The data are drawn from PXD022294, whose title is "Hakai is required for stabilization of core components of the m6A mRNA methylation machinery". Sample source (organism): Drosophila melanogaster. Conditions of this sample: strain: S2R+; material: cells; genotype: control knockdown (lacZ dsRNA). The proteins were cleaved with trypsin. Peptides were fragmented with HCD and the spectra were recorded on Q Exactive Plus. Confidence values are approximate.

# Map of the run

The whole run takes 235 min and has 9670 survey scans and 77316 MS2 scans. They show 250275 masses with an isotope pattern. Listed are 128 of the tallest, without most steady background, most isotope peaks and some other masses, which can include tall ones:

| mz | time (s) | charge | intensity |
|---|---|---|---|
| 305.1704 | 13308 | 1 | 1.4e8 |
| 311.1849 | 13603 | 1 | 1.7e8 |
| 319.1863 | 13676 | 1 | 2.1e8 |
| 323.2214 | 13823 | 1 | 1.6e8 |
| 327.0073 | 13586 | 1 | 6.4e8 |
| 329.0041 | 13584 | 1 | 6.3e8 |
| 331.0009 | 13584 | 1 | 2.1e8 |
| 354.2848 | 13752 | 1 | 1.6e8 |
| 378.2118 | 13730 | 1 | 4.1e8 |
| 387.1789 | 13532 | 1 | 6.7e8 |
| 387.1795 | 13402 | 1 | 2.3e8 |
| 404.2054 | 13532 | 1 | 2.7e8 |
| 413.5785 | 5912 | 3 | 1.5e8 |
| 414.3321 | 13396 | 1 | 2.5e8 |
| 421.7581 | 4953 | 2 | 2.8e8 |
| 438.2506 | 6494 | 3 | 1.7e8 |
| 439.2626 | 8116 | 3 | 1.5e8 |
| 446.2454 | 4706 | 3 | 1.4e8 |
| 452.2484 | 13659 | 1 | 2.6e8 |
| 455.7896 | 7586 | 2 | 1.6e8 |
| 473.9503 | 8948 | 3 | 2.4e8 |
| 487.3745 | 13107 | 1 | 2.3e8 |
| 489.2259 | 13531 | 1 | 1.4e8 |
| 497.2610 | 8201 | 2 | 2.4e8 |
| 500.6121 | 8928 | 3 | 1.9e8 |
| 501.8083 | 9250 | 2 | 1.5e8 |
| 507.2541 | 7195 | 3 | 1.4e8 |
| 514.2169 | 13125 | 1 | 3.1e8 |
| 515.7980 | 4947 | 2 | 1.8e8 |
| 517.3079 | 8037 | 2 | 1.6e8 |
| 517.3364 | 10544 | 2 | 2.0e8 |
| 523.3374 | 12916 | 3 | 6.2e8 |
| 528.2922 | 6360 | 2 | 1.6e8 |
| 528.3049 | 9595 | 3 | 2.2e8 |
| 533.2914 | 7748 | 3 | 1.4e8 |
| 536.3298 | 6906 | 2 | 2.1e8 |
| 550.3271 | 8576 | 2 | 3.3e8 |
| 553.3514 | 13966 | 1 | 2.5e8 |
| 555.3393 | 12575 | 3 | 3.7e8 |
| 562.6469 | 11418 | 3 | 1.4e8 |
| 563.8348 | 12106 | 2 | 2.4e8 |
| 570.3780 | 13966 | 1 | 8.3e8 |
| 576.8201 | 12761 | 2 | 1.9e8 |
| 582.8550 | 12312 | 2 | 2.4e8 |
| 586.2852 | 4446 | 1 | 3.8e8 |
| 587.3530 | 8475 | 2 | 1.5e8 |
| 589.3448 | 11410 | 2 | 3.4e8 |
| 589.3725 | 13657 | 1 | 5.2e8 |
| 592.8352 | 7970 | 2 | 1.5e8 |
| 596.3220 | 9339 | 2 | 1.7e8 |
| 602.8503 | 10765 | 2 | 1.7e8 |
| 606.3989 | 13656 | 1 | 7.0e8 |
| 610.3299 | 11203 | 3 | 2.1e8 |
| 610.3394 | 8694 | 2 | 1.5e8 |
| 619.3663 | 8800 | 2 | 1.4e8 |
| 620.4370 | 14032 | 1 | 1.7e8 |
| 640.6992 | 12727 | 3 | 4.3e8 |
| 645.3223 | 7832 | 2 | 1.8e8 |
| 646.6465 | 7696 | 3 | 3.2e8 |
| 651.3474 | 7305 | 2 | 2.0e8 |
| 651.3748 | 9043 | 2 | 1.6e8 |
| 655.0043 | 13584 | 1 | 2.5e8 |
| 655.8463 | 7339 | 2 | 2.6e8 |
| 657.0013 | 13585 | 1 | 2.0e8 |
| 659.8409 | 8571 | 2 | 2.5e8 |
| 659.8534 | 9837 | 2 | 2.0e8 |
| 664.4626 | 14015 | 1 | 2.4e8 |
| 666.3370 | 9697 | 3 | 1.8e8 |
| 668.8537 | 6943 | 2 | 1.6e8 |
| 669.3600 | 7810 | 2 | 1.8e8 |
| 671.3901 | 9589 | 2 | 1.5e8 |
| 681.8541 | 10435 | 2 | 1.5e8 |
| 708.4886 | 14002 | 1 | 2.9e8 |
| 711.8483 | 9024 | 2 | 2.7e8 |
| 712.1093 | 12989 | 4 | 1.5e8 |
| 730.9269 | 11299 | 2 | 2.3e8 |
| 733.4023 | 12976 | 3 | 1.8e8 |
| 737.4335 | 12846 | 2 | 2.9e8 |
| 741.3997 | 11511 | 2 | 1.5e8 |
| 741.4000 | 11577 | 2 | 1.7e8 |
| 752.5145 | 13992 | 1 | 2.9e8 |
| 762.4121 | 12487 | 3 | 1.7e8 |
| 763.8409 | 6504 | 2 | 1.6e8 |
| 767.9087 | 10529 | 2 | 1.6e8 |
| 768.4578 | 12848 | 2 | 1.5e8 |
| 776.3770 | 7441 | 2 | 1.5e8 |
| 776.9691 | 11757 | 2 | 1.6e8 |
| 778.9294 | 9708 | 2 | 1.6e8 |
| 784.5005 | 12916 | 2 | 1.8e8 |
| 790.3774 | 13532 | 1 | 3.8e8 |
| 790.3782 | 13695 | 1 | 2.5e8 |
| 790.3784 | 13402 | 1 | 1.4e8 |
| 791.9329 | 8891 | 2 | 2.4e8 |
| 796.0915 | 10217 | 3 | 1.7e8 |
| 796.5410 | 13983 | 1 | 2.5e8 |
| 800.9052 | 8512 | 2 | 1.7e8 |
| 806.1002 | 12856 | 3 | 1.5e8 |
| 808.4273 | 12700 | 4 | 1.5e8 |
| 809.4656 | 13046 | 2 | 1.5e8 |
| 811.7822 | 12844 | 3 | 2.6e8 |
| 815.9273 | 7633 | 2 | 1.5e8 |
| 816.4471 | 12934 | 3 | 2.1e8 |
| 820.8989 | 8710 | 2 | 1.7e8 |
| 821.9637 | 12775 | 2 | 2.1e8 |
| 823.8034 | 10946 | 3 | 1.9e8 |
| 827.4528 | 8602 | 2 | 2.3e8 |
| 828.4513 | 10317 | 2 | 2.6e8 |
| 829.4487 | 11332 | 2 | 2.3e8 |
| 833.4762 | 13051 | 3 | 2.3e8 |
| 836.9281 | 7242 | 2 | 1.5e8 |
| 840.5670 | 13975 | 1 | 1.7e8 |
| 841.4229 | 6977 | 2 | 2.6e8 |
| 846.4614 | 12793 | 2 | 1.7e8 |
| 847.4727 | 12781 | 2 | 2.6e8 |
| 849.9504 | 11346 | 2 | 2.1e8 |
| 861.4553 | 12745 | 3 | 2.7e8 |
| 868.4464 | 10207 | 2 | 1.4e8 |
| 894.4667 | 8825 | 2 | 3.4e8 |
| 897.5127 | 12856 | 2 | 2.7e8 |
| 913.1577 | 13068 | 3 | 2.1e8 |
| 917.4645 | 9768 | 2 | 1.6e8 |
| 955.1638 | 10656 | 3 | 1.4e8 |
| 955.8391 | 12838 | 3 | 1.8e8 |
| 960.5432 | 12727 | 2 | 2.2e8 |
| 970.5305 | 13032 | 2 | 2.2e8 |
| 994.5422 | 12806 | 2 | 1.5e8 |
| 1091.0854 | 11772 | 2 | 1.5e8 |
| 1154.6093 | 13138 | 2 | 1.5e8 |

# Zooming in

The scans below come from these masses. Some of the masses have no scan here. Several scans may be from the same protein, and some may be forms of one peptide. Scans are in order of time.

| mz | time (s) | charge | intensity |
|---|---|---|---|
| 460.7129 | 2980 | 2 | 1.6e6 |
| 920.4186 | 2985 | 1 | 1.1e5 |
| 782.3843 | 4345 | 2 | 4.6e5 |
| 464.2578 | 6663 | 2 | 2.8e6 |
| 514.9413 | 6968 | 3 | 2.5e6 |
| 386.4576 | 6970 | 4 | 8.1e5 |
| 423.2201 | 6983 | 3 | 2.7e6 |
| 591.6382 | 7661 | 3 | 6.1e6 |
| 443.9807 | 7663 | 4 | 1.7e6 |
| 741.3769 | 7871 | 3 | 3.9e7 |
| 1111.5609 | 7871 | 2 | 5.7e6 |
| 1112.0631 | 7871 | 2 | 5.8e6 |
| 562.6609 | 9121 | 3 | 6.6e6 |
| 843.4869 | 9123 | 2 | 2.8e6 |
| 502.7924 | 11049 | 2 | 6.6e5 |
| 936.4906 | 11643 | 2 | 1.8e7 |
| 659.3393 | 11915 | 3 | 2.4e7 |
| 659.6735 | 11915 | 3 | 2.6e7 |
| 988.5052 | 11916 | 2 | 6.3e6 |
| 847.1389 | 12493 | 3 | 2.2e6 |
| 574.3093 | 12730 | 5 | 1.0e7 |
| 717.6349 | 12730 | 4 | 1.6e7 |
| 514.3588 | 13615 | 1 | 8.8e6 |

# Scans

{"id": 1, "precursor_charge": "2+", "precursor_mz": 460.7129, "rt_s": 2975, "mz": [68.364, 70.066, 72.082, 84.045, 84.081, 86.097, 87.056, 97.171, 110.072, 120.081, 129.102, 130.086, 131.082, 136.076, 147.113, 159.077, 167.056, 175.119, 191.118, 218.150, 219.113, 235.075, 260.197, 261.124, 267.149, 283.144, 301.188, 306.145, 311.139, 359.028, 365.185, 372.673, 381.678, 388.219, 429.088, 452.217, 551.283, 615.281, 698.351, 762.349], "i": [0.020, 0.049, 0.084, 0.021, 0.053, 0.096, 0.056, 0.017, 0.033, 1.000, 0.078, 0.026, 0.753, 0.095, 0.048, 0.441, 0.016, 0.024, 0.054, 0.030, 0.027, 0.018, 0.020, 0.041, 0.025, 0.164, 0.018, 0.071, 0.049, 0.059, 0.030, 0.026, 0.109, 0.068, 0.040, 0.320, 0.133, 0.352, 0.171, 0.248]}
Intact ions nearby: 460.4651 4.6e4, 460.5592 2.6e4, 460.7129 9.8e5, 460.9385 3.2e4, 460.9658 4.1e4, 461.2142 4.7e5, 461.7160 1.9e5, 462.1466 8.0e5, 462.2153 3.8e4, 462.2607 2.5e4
Rank 1: SAFYSM[Oxidation]AK
Conf.: 99%
Other contenders: none close
Source protein: ABC-type glutathione-S-conjugate transporter (MRP, Q8T9C5)
Peak assignments:
- imm. F, 120.081
- a2, 131.082
- b2, 159.077
- y5, 615.281
- y4, 452.217
- y6, 762.349
- y6-CH4SO, 698.351
- internal-FY-CO, 283.144
- y5-CH4SO, 551.283
- y6²⁺, 381.678
- imm. Y, 136.076
- y1-H2O, 129.102
- b3, 306.145
- y4-CH4SO, 388.219
- internal-AF-CO, 191.118
- imm. K-NH3, 84.081
- internal-FY, 311.139
- y1, 147.113
- y2, 218.150
- y3, 365.185
- internal-AF, 219.113
- y6-H2O²⁺, 372.673
- y1-NH3, 130.086
- y3-CH4SO, 301.188
- internal-SM[Oxidation], 235.075

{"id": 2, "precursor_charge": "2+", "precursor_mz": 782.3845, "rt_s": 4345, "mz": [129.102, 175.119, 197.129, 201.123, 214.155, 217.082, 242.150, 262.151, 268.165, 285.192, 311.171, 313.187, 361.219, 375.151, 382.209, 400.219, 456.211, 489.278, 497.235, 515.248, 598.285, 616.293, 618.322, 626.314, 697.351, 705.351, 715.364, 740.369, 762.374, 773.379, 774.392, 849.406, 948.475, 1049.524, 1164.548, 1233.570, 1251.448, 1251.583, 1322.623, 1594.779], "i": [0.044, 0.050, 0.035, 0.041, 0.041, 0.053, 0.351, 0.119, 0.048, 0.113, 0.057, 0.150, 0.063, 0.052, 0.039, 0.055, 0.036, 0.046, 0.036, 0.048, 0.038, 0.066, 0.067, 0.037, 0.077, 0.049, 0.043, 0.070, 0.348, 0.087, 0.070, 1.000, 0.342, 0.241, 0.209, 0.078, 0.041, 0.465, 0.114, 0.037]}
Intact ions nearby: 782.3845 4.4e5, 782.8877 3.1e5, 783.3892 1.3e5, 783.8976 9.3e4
Rank 1: AGLASDTVSGSEQVSR
Conf.: 99%
Other contenders: none close
Source protein: Protein spartin (spartin, Q9VN45)
Peak assignments:
- y8, 849.406
- y12, 1251.583
- b3, 242.150
- y7, 762.374
- y9, 948.475
- y10, 1049.524
- y11, 1164.548
- b4, 313.187
- y2, 262.151
- y13, 1322.623
- a4, 285.192
- precursor-H2O²⁺, 773.379
- y12-H2O, 1233.570
- b8-H2O, 697.351
- y5, 618.322
- b7, 616.293
- y3, 361.219
- b5, 400.219
- internal-DT, 217.082
- internal-ASDT, 375.151
- y1, 175.119
- y6, 705.351
- b6, 515.248
- y4, 489.278
- b8, 715.364
- a3, 214.155
- internal-TV, 201.123
- b5-H2O, 382.209
- b7-H2O, 598.285
- b6-H2O, 497.235

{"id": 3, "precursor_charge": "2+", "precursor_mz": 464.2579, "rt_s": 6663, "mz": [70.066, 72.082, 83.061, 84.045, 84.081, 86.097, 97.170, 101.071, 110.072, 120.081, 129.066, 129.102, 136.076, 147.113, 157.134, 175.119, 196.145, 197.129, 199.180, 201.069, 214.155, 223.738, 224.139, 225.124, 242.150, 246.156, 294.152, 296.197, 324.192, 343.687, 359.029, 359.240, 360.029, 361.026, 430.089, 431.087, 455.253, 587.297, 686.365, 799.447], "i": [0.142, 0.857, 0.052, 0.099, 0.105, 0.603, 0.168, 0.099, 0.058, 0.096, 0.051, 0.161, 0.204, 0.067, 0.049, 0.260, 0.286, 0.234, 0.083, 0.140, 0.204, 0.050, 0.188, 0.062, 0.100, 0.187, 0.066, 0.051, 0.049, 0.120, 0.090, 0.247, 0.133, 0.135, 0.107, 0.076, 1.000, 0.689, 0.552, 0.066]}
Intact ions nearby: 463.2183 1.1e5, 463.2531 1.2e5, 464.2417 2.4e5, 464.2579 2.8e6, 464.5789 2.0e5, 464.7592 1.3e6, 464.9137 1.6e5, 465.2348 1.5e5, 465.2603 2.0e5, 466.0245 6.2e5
Rank 1: QLVC[Nethylmaleimide]LAR
Conf.: 99%
Other contenders: none close
Source protein: ABC-type glutathione-S-conjugate transporter (MRP, Q8T9C5)
Peak assignments:
- precursor-H2O²⁺, 455.253
- imm. V, 72.082
- y4, 587.297
- imm. L/I, 86.097
- y5, 686.365
- y1, 175.119
- y3, 359.240
- a2, 214.155
- b2-H2O, 224.139
- y2, 246.156
- y5²⁺, 343.687
- b2, 242.150
- imm. Q-NH3, 84.045
- a1, 101.071
- y4²⁺, 294.152
- y6, 799.447
- b2-NH3, 225.124
- b3-NH3, 324.192

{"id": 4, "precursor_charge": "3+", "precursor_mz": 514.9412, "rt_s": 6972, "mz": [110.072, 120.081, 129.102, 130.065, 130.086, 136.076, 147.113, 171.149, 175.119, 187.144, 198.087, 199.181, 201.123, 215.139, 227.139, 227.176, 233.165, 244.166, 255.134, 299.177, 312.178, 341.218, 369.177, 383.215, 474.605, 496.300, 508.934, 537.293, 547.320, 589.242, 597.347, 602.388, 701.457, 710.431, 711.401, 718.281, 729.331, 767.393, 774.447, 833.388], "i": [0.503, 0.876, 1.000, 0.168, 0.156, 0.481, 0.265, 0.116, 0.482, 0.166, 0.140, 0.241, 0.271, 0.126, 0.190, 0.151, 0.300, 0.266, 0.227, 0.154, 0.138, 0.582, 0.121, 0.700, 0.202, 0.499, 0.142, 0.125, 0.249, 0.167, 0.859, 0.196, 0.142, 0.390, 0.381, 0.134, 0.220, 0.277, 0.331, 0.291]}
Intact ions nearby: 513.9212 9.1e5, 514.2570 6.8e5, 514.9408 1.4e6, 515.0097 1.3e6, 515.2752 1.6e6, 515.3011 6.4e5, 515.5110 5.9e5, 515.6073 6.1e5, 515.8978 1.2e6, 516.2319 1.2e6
Rank 1: FKEC[Nethylmaleimide]TVLTIAHR
Conf.: 99%
Other contenders: none close
Source protein: ABC-type glutathione-S-conjugate transporter (MRP, Q8T9C5)
Peak assignments:
- imm. F, 120.081
- y5, 597.347
- y3, 383.215
- imm. H, 110.072
- y4, 496.300
- y1, 175.119
- y6, 710.431
- b6, 833.388
- internal-TV, 201.123
- internal-LT-CO, 187.144
- y5²⁺, 299.177
- precursor-H2O³⁺, 508.934
- y2, 312.178
- internal-LT, 215.139

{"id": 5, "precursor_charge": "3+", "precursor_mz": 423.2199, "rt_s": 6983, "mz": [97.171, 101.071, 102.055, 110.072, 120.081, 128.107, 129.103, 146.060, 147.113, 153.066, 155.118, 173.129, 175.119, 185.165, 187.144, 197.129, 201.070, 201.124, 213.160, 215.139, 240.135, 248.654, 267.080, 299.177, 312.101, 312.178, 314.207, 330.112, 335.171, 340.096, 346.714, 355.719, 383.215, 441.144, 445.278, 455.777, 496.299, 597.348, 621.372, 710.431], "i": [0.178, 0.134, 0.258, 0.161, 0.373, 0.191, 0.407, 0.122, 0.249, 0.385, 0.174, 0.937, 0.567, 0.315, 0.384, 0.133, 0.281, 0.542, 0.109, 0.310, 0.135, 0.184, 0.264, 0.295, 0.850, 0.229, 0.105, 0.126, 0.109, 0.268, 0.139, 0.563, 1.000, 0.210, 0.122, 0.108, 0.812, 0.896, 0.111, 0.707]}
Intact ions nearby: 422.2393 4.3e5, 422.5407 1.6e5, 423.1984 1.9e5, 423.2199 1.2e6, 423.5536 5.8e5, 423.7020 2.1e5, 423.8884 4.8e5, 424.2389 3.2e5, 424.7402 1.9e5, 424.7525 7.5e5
Relative to scan 4, the neutral mass is about 275.16 Da lighter. Shared peaks include that scan's y1, y2, y3, y4, y5, y5²⁺ and y6.
Rank 1: EC[Nethylmaleimide]TVLTIAHR
Conf.: 99%
Other contenders: none close
Source protein: ABC-type glutathione-S-conjugate transporter (MRP, Q8T9C5)
Peak assignments:
- y3, 383.215
- internal-TV-CO, 173.129
- y5, 597.348
- y4, 496.299
- y6, 710.431
- y1, 175.119
- y6²⁺, 355.719
- internal-TV, 201.124
- internal-LT-CO, 187.144
- internal-VL-CO, 185.165
- internal-LT, 215.139
- y5²⁺, 299.177
- b2-H2O, 340.096
- a1, 102.055
- y2, 312.178
- b3-H2O, 441.144
- y4²⁺, 248.654
- imm. H, 110.072
- y6-H2O²⁺, 346.714
- internal-LT-H2O, 197.129
- a2, 330.112
- internal-VL, 213.160
- y8²⁺, 455.777
- internal-TVL, 314.207

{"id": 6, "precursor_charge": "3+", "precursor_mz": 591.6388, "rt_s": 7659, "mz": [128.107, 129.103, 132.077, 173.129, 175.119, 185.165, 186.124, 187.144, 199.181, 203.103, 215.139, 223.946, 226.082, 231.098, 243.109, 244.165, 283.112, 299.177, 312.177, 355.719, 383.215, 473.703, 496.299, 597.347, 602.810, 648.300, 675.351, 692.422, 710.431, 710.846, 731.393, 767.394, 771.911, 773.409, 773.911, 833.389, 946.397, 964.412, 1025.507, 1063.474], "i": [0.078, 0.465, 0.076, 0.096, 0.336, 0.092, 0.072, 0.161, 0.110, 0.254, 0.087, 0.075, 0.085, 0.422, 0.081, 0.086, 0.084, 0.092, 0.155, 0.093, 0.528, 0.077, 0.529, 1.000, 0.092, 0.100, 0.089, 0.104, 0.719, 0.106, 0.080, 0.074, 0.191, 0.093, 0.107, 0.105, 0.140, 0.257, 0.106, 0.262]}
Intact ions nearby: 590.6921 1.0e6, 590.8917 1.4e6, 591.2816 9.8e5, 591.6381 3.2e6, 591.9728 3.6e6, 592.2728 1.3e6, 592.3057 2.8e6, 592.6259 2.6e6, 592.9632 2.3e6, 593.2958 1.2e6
Against scan 4, this peptide measures about 230.09 Da heavier. The peaks in common include that scan's y1, y2, y3, y4, y5, y5²⁺ and y6. Moved by the same mass: that scan's b6 to 1063.474 (b8 here).
Rank 1: TEFKEC[Nethylmaleimide]TVLTIAHR
Conf.: 99%
Other contenders: none close
Source protein: ABC-type glutathione-S-conjugate transporter (MRP, Q8T9C5)
Peak assignments:
- y5, 597.347
- y6, 710.431
- y4, 496.299
- y3, 383.215
- b2, 231.098
- y1, 175.119
- b8, 1063.474
- b7, 964.412
- a2, 203.103
- y12²⁺, 771.911
- internal-LT-CO, 187.144
- y2, 312.177
- b7-H2O, 946.397
- y6-H2O, 692.422
- y6²⁺, 355.719
- y5²⁺, 299.177
- internal-LT, 215.139
- b7-H2O²⁺, 473.703

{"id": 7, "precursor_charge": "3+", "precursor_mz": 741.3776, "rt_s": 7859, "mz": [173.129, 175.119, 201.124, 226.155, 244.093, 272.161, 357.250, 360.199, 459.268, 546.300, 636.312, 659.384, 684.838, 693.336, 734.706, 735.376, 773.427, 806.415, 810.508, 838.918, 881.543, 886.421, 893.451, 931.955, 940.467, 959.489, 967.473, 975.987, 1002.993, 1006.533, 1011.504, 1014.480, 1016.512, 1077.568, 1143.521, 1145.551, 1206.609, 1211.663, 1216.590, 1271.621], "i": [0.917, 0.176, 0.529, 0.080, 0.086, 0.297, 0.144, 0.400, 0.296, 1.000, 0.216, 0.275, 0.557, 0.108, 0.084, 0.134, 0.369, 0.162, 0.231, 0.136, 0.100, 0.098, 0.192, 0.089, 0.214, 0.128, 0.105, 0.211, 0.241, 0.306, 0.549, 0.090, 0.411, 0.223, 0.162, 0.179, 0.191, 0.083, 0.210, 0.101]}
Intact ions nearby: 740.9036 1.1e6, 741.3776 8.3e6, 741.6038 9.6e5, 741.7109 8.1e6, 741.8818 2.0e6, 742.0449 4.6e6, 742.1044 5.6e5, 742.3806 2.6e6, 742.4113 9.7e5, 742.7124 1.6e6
Rank 1: SLAAGLNHEIAEGGENLSVGQR
Conf.: 99%
Other contenders: none close
Source protein: ABC-type glutathione-S-conjugate transporter (MRP, Q8T9C5)
Peak assignments:
- y5, 546.300
- a2, 173.129
- y20²⁺, 1011.504
- b2, 201.124
- y10, 1016.512
- y3, 360.199
- y7, 773.427
- b10, 1006.533
- b3, 272.161
- y4, 459.268
- y6, 659.384
- y20-NH3²⁺, 1002.993
- b11, 1077.568
- y18²⁺, 940.467
- y19²⁺, 975.987
- y12, 1216.590
- b9, 893.451
- b12, 1206.609
- y11, 1145.551
- y1, 175.119
- b17²⁺, 838.918
- precursor-H2O³⁺, 735.376
- y9, 959.489
- y19-NH3²⁺, 967.473
- internal-EN, 244.093

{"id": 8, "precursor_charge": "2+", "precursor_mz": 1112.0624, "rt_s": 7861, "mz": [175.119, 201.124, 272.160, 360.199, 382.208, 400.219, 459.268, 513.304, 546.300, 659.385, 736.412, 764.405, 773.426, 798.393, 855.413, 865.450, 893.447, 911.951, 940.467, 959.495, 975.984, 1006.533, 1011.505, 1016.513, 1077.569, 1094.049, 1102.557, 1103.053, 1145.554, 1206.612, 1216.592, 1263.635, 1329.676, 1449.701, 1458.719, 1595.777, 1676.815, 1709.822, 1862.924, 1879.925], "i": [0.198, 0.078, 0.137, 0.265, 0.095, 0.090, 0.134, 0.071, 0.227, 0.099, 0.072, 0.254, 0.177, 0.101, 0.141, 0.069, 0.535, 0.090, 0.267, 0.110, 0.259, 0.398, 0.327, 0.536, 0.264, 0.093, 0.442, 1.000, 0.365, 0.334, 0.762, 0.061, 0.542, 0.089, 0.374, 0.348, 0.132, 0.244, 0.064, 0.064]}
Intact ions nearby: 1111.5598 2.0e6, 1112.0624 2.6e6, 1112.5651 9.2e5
Rank 1: SLAAGLNHEIAEGGENLSVGQR with an M+1 precursor
Conf.: 99%
Other contenders: none close
Source protein: ABC-type glutathione-S-conjugate transporter (MRP, Q8T9C5)
Peak assignments:
- precursor-NH3²⁺, 1103.053
- y12, 1216.592
- y13, 1329.676
- y10, 1016.513
- b9, 893.447
- precursor-H2O²⁺, 1102.557
- b10, 1006.533
- y14, 1458.719
- y11, 1145.554
- y15, 1595.777
- b12, 1206.612
- y20²⁺, 1011.505
- y18²⁺, 940.467
- y3, 360.199
- b11, 1077.569
- y19²⁺, 975.984
- b8, 764.405
- y16, 1709.822
- y5, 546.300
- y1, 175.119
- y7, 773.426
- y16²⁺, 855.413
- b3, 272.160
- y4, 459.268
- b17, 1676.815
- y9, 959.495
- y15²⁺, 798.393
- y6, 659.385
- b5-H2O, 382.208
- b5, 400.219
- y17²⁺, 911.951
- b15, 1449.701
- b2, 201.124
- a8, 736.412
- b6, 513.304
- a9, 865.450
- b19, 1862.924
- y18, 1879.925
- b13, 1263.635

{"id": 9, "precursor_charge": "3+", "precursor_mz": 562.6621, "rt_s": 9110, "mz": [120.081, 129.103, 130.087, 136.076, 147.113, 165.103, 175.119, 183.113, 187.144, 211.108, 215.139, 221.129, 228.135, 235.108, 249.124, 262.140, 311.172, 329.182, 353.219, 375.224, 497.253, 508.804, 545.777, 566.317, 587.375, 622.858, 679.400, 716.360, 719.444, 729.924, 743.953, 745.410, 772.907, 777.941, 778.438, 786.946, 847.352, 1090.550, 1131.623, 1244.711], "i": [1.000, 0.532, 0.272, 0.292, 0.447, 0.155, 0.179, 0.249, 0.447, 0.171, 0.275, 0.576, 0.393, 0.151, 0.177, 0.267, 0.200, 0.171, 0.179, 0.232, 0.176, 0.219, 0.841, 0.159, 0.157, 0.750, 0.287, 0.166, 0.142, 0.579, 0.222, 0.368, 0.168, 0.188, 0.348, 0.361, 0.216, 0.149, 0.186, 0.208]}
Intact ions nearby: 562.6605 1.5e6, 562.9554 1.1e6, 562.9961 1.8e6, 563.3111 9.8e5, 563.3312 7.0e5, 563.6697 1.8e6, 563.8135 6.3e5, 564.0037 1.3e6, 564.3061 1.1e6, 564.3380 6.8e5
Rank 1: LNTILDSDKVIVLDK
Conf.: 99%
Other contenders: none close
Source protein: ABC-type glutathione-S-conjugate transporter (MRP, Q8T9C5)
Peak assignments:
- y11²⁺, 622.858
- y13²⁺, 729.924
- y1-H2O, 129.103
- y1, 147.113
- internal-TI-CO, 187.144
- b2, 228.135
- y14²⁺, 786.946
- y14-NH3²⁺, 778.438
- y12²⁺, 679.400
- internal-TI, 215.139
- y1-NH3, 130.087
- y2, 262.140
- y3, 375.224
- y9²⁺, 508.804
- y11, 1244.711
- b3-H2O, 311.172
- y14-H2O²⁺, 777.941
- y10, 1131.623
- b2-NH3, 211.108
- b3, 329.182
- y10²⁺, 566.317
- y5, 587.375

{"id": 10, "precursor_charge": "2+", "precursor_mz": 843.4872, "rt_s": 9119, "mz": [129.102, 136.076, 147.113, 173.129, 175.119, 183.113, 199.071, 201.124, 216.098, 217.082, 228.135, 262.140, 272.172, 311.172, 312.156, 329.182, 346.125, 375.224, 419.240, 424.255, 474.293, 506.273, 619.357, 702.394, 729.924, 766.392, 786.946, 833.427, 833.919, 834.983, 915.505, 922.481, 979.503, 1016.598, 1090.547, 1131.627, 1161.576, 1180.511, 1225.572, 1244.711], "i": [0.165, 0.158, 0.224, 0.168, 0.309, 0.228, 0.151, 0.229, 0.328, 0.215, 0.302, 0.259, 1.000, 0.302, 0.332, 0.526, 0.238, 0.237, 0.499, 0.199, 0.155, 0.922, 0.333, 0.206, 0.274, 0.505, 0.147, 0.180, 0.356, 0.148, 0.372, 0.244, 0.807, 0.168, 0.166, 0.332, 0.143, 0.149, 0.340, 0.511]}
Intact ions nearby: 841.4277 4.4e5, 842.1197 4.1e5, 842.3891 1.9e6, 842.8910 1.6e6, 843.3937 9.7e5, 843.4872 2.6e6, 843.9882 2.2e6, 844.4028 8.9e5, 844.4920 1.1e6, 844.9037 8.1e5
Same neutral mass as scan 9, at another charge and at about the same time. The peaks in common include scan 9's b3, y1, y2, y3, y10, y11, y13²⁺ and y14²⁺.
Rank 1: LNTILDSDKVIVLDK
Conf.: 99%
Other contenders: none close
Source protein: ABC-type glutathione-S-conjugate transporter (MRP, Q8T9C5)
Peak assignments:
- b3, 329.182
- y11, 1244.711
- b3-NH3, 312.156
- y10, 1131.627
- b2, 228.135
- b3-H2O, 311.172
- y13²⁺, 729.924
- y2, 262.140
- y3, 375.224
- y1, 147.113
- b4-H2O, 424.255
- y9, 1016.598
- y1-H2O, 129.102
- y4, 474.293
- precursor-NH3²⁺, 834.983
- y14²⁺, 786.946

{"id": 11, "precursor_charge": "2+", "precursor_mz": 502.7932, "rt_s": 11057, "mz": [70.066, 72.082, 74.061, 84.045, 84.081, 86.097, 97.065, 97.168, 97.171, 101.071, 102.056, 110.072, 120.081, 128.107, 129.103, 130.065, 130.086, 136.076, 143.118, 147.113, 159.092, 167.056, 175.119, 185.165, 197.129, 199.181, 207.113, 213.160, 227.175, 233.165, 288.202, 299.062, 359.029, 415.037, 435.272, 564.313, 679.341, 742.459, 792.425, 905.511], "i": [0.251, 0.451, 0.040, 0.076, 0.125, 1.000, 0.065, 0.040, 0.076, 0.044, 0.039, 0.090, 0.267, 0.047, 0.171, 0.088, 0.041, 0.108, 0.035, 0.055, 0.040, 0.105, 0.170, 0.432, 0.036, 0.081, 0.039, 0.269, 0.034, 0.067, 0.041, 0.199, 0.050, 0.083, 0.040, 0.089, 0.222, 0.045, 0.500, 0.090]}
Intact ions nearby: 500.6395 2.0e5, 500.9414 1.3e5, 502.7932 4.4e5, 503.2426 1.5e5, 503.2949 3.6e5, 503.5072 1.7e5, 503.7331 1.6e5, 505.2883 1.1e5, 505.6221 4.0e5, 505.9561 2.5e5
Rank 1: VLLDELFR
Conf.: 99%
Other contenders: none close
Source protein: Protein spartin (spartin, Q9VN45)
Peak assignments:
- imm. L/I, 86.097
- y6, 792.425
- imm. V, 72.082
- a2, 185.165
- b2, 213.160
- imm. F, 120.081
- y5, 679.341
- y1, 175.119
- y7, 905.511
- y4, 564.313
- internal-LL-CO, 199.181
- imm. E-H2O, 84.045
- y3, 435.272
- imm. E, 102.056
- internal-LL, 227.175

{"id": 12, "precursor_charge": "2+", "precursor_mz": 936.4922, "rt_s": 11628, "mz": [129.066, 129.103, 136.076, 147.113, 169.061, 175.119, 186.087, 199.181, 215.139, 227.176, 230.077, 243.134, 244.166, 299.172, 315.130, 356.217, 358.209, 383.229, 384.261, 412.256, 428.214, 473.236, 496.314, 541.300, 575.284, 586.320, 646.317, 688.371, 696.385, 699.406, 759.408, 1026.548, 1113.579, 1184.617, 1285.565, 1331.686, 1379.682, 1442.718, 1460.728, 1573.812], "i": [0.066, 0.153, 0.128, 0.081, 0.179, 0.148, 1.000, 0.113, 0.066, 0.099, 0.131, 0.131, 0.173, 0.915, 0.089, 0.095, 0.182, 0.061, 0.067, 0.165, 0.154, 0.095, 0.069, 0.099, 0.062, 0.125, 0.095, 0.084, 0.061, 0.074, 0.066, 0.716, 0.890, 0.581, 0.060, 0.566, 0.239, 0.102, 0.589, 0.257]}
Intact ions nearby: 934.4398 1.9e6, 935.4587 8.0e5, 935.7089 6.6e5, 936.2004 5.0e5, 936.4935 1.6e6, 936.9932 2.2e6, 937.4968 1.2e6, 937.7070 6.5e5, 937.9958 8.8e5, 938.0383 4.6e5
Rank 1: GQIIEFASPTELLDNPK
Conf.: 99%
Other contenders: none close
Source protein: ABC-type glutathione-S-conjugate transporter (MRP, Q8T9C5)
Peak assignments:
- b2, 186.087
- b3, 299.172
- y10, 1113.579
- y9, 1026.548
- y13, 1460.728
- y11, 1184.617
- y12, 1331.686
- y14, 1573.812
- y3, 358.209
- b2-NH3, 169.061
- y2, 244.166
- b4, 412.256
- y1-H2O, 129.103
- internal-DN, 230.077
- internal-IE, 243.134
- y5, 586.320
- internal-II-CO, 199.181
- y13-H2O, 1442.718
- internal-II, 227.176
- b5, 541.300
- y4, 473.236
- internal-IIE, 356.217
- b6, 688.371
- y1, 147.113
- y6, 699.406
- a4, 384.261
- internal-IE-CO, 215.139
- b7, 759.408

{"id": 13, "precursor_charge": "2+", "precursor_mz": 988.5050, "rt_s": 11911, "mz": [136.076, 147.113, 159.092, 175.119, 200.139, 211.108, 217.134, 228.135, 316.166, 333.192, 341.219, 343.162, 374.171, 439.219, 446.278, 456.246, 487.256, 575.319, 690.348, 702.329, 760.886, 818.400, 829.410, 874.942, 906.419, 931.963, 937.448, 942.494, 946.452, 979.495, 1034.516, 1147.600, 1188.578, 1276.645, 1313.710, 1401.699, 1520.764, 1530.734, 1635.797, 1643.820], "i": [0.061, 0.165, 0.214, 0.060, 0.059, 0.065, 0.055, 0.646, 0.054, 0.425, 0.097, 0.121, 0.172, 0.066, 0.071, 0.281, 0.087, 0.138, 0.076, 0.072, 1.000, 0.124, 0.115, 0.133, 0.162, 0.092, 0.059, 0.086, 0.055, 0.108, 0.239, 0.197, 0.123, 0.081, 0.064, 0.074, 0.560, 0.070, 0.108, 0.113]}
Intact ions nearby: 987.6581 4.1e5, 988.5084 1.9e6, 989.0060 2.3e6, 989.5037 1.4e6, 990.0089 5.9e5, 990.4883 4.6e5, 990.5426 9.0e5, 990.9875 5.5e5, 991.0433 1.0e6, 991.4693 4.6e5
Rank 1: INLDPFEIKTDDEIWK
Conf.: 99%
Other contenders: none close
Source protein: ABC-type glutathione-S-conjugate transporter (MRP, Q8T9C5)
Peak assignments:
- y12²⁺, 760.886
- b2, 228.135
- y12, 1520.764
- y2, 333.192
- b4, 456.246
- y8, 1034.516
- imm. W, 159.092
- y9, 1147.600
- internal-PFE, 374.171
- y1, 147.113
- y7, 906.419
- y4, 575.319
- y14²⁺, 874.942
- y13²⁺, 818.400
- internal-NLD, 343.162
- b7, 829.410
- b14, 1643.820
- precursor-H2O²⁺, 979.495
- y13, 1635.797
- b3, 341.219
- y15²⁺, 931.963
- internal-PFEI, 487.256
- b8, 942.494
- y10, 1276.645
- y5, 690.348
- b12, 1401.699
- y3, 446.278
- b13, 1530.734
- b4-NH3, 439.219
- b2-NH3, 211.108
- a2, 200.139
- y2-NH3, 316.166

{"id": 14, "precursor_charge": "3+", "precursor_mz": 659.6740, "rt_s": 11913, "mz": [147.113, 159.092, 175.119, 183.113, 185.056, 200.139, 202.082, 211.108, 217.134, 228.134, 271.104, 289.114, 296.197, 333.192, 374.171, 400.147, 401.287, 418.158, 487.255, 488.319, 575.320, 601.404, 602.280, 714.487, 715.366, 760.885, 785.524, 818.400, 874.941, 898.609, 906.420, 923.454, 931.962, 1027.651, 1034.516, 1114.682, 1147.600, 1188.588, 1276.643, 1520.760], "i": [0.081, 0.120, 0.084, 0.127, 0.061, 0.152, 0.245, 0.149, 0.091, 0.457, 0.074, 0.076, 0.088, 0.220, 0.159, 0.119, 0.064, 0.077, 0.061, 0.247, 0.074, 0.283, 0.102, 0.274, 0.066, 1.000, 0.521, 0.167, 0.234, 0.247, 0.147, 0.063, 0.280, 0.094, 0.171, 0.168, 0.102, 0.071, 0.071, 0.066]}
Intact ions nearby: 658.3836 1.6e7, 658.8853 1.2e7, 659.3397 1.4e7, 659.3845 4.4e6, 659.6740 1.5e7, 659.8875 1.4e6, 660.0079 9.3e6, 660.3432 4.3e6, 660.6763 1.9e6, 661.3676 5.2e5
Rank 1: INLDPFEIKTDDEIWK with an M+1 precursor
Conf.: 99%
Other contenders: none close
Source protein: ABC-type glutathione-S-conjugate transporter (MRP, Q8T9C5)
Peak assignments:
- y12²⁺, 760.885
- b2, 228.134
- y15²⁺, 931.962
- y14²⁺, 874.941
- y2, 333.192
- y8, 1034.516
- y13²⁺, 818.400
- internal-PFE, 374.171
- a2, 200.139
- b2-NH3, 211.108
- y7, 906.420
- imm. W, 159.092
- y9, 1147.600
- y1, 147.113
- y4, 575.320
- y10, 1276.643
- y12, 1520.760
- y15-NH3²⁺, 923.454
- internal-PFEI, 487.255

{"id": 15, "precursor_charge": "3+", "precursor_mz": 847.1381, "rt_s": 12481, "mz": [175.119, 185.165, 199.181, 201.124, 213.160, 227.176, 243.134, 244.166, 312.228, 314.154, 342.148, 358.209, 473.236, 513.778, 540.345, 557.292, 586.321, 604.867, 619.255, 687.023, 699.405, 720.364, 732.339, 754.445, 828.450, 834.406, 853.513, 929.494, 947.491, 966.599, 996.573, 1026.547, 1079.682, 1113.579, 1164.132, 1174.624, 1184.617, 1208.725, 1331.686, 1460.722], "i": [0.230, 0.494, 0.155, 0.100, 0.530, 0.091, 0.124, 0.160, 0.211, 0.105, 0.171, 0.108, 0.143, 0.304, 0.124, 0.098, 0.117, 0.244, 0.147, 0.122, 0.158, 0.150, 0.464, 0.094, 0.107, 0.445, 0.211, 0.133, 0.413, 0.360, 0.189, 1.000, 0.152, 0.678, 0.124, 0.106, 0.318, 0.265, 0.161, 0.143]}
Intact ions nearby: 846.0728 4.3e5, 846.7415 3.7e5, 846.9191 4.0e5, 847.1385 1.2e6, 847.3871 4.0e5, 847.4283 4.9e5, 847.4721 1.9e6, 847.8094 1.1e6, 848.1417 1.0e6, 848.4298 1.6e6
Against scan 12, this peptide measures about 667.42 Da heavier. The peaks in common include that scan's y4, y5, y6, y9, y10, y11, y12 and y13. Shifted by that mass: scan 12's b2 to 853.513 (b8 here), b3 to 966.599 (b9 here), b4 to 1079.682 (b10 here), b5 to 1208.725 (b11 here).
Rank 1: VIVLDKGQIIEFASPTELLDNPK
Conf.: 99%
Other contenders: none close
Source protein: ABC-type glutathione-S-conjugate transporter (MRP, Q8T9C5)
Peak assignments:
- y9, 1026.547
- y10, 1113.579
- b2, 213.160
- a2, 185.165
- b9, 966.599
- y11, 1184.617
- y9²⁺, 513.778
- b11, 1208.725
- b11²⁺, 604.867
- b8, 853.513
- b3, 312.228
- y12, 1331.686
- y2, 244.166
- y6, 699.405
- internal-II-CO, 199.181
- b10, 1079.682
- y4, 473.236
- y13, 1460.722
- y8, 929.494
- internal-IE, 243.134
- b5, 540.345
- y21²⁺, 1164.132
- y5, 586.321
- y3, 358.209
- y7, 828.450
- y10²⁺, 557.292
- internal-II, 227.176

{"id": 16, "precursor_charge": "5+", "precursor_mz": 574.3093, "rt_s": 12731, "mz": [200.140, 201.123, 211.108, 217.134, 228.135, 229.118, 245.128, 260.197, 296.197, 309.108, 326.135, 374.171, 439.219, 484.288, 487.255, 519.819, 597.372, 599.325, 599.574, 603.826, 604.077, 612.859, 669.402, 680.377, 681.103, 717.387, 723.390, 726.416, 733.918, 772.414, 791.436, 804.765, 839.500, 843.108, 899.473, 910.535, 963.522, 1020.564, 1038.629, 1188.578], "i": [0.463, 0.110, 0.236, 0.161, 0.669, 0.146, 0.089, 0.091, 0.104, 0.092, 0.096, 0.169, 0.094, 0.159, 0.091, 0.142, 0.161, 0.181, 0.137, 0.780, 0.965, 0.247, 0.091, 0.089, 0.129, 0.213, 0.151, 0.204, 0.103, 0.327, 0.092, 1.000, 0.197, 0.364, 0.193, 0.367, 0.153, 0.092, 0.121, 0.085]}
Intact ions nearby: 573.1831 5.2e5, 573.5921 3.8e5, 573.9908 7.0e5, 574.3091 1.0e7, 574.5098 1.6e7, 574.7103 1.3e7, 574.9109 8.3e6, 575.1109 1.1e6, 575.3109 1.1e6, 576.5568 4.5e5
Rank 1: INLDPFEIKTDDEIWKALELSHLK
Conf.: 99%
Other contenders: none close
Source protein: ABC-type glutathione-S-conjugate transporter (MRP, Q8T9C5)
Peak assignments:
- y20³⁺, 804.765
- b2, 228.135
- a2, 200.140
- y8, 910.535
- y21³⁺, 843.108
- y19³⁺, 772.414
- y10²⁺, 612.859
- b2-NH3, 211.108
- y6, 726.416
- y7, 839.500
- y15²⁺, 899.473
- internal-PFE, 374.171
- internal-PF-CO, 217.134
- y5, 597.372
- y4, 484.288
- y16²⁺, 963.522
- y18³⁺, 723.390
- internal-LD, 229.118
- y9²⁺, 519.819
- y9, 1038.629
- internal-LS, 201.123
- y12²⁺, 733.918
- b4-NH3, 439.219
- y13²⁺, 791.436
- internal-PFEI, 487.255
- y11²⁺, 669.402
- y2, 260.197
- internal-PF, 245.128
- y17³⁺, 680.377

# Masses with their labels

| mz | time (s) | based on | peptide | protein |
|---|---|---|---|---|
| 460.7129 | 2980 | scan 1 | SAFYSM[Oxidation]AK | MRP |
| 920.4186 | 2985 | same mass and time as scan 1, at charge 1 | SAFYSM[Oxidation]AK | MRP |
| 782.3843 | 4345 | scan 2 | AGLASDTVSGSEQVSR | spartin |
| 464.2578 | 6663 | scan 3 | QLVC[Nethylmaleimide]LAR | MRP |
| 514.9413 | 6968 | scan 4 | FKEC[Nethylmaleimide]TVLTIAHR | MRP |
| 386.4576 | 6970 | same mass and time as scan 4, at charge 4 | FKEC[Nethylmaleimide]TVLTIAHR | MRP |
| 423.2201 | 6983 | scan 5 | EC[Nethylmaleimide]TVLTIAHR | MRP |
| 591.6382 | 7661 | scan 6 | TEFKEC[Nethylmaleimide]TVLTIAHR | MRP |
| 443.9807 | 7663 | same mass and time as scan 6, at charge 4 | TEFKEC[Nethylmaleimide]TVLTIAHR | MRP |
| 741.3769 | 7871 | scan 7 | SLAAGLNHEIAEGGENLSVGQR | MRP |
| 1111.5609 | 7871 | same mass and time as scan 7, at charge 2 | SLAAGLNHEIAEGGENLSVGQR | MRP |
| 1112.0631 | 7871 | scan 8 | SLAAGLNHEIAEGGENLSVGQR with an M+1 precursor | MRP |
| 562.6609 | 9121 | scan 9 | LNTILDSDKVIVLDK | MRP |
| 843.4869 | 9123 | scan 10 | LNTILDSDKVIVLDK | MRP |
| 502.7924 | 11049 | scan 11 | VLLDELFR | spartin |
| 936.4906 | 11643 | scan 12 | GQIIEFASPTELLDNPK | MRP |
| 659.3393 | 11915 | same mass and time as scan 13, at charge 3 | INLDPFEIKTDDEIWK | MRP |
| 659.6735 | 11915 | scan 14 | INLDPFEIKTDDEIWK with an M+1 precursor | MRP |
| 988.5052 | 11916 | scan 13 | INLDPFEIKTDDEIWK | MRP |
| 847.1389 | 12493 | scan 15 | VIVLDKGQIIEFASPTELLDNPK | MRP |
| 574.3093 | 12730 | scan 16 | INLDPFEIKTDDEIWKALELSHLK | MRP |
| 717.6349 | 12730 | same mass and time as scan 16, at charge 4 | INLDPFEIKTDDEIWKALELSHLK | MRP |
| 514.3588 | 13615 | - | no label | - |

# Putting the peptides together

- Scans 1, 3, 4, 5, 6, 7, 8, 9, 10, 12, 13, 14, 15 and 16: 11 peptides of ABC-type glutathione-S-conjugate transporter (MRP, Q8T9C5). These scans cover residues 1402-1425, 1430-1458 and 1490-1543 of its 1548 residues.
- Scans 2 and 11: 2 peptides of Protein spartin (spartin, Q9VN45). These scans cover residues 165-172 and 308-323 of its 553 residues.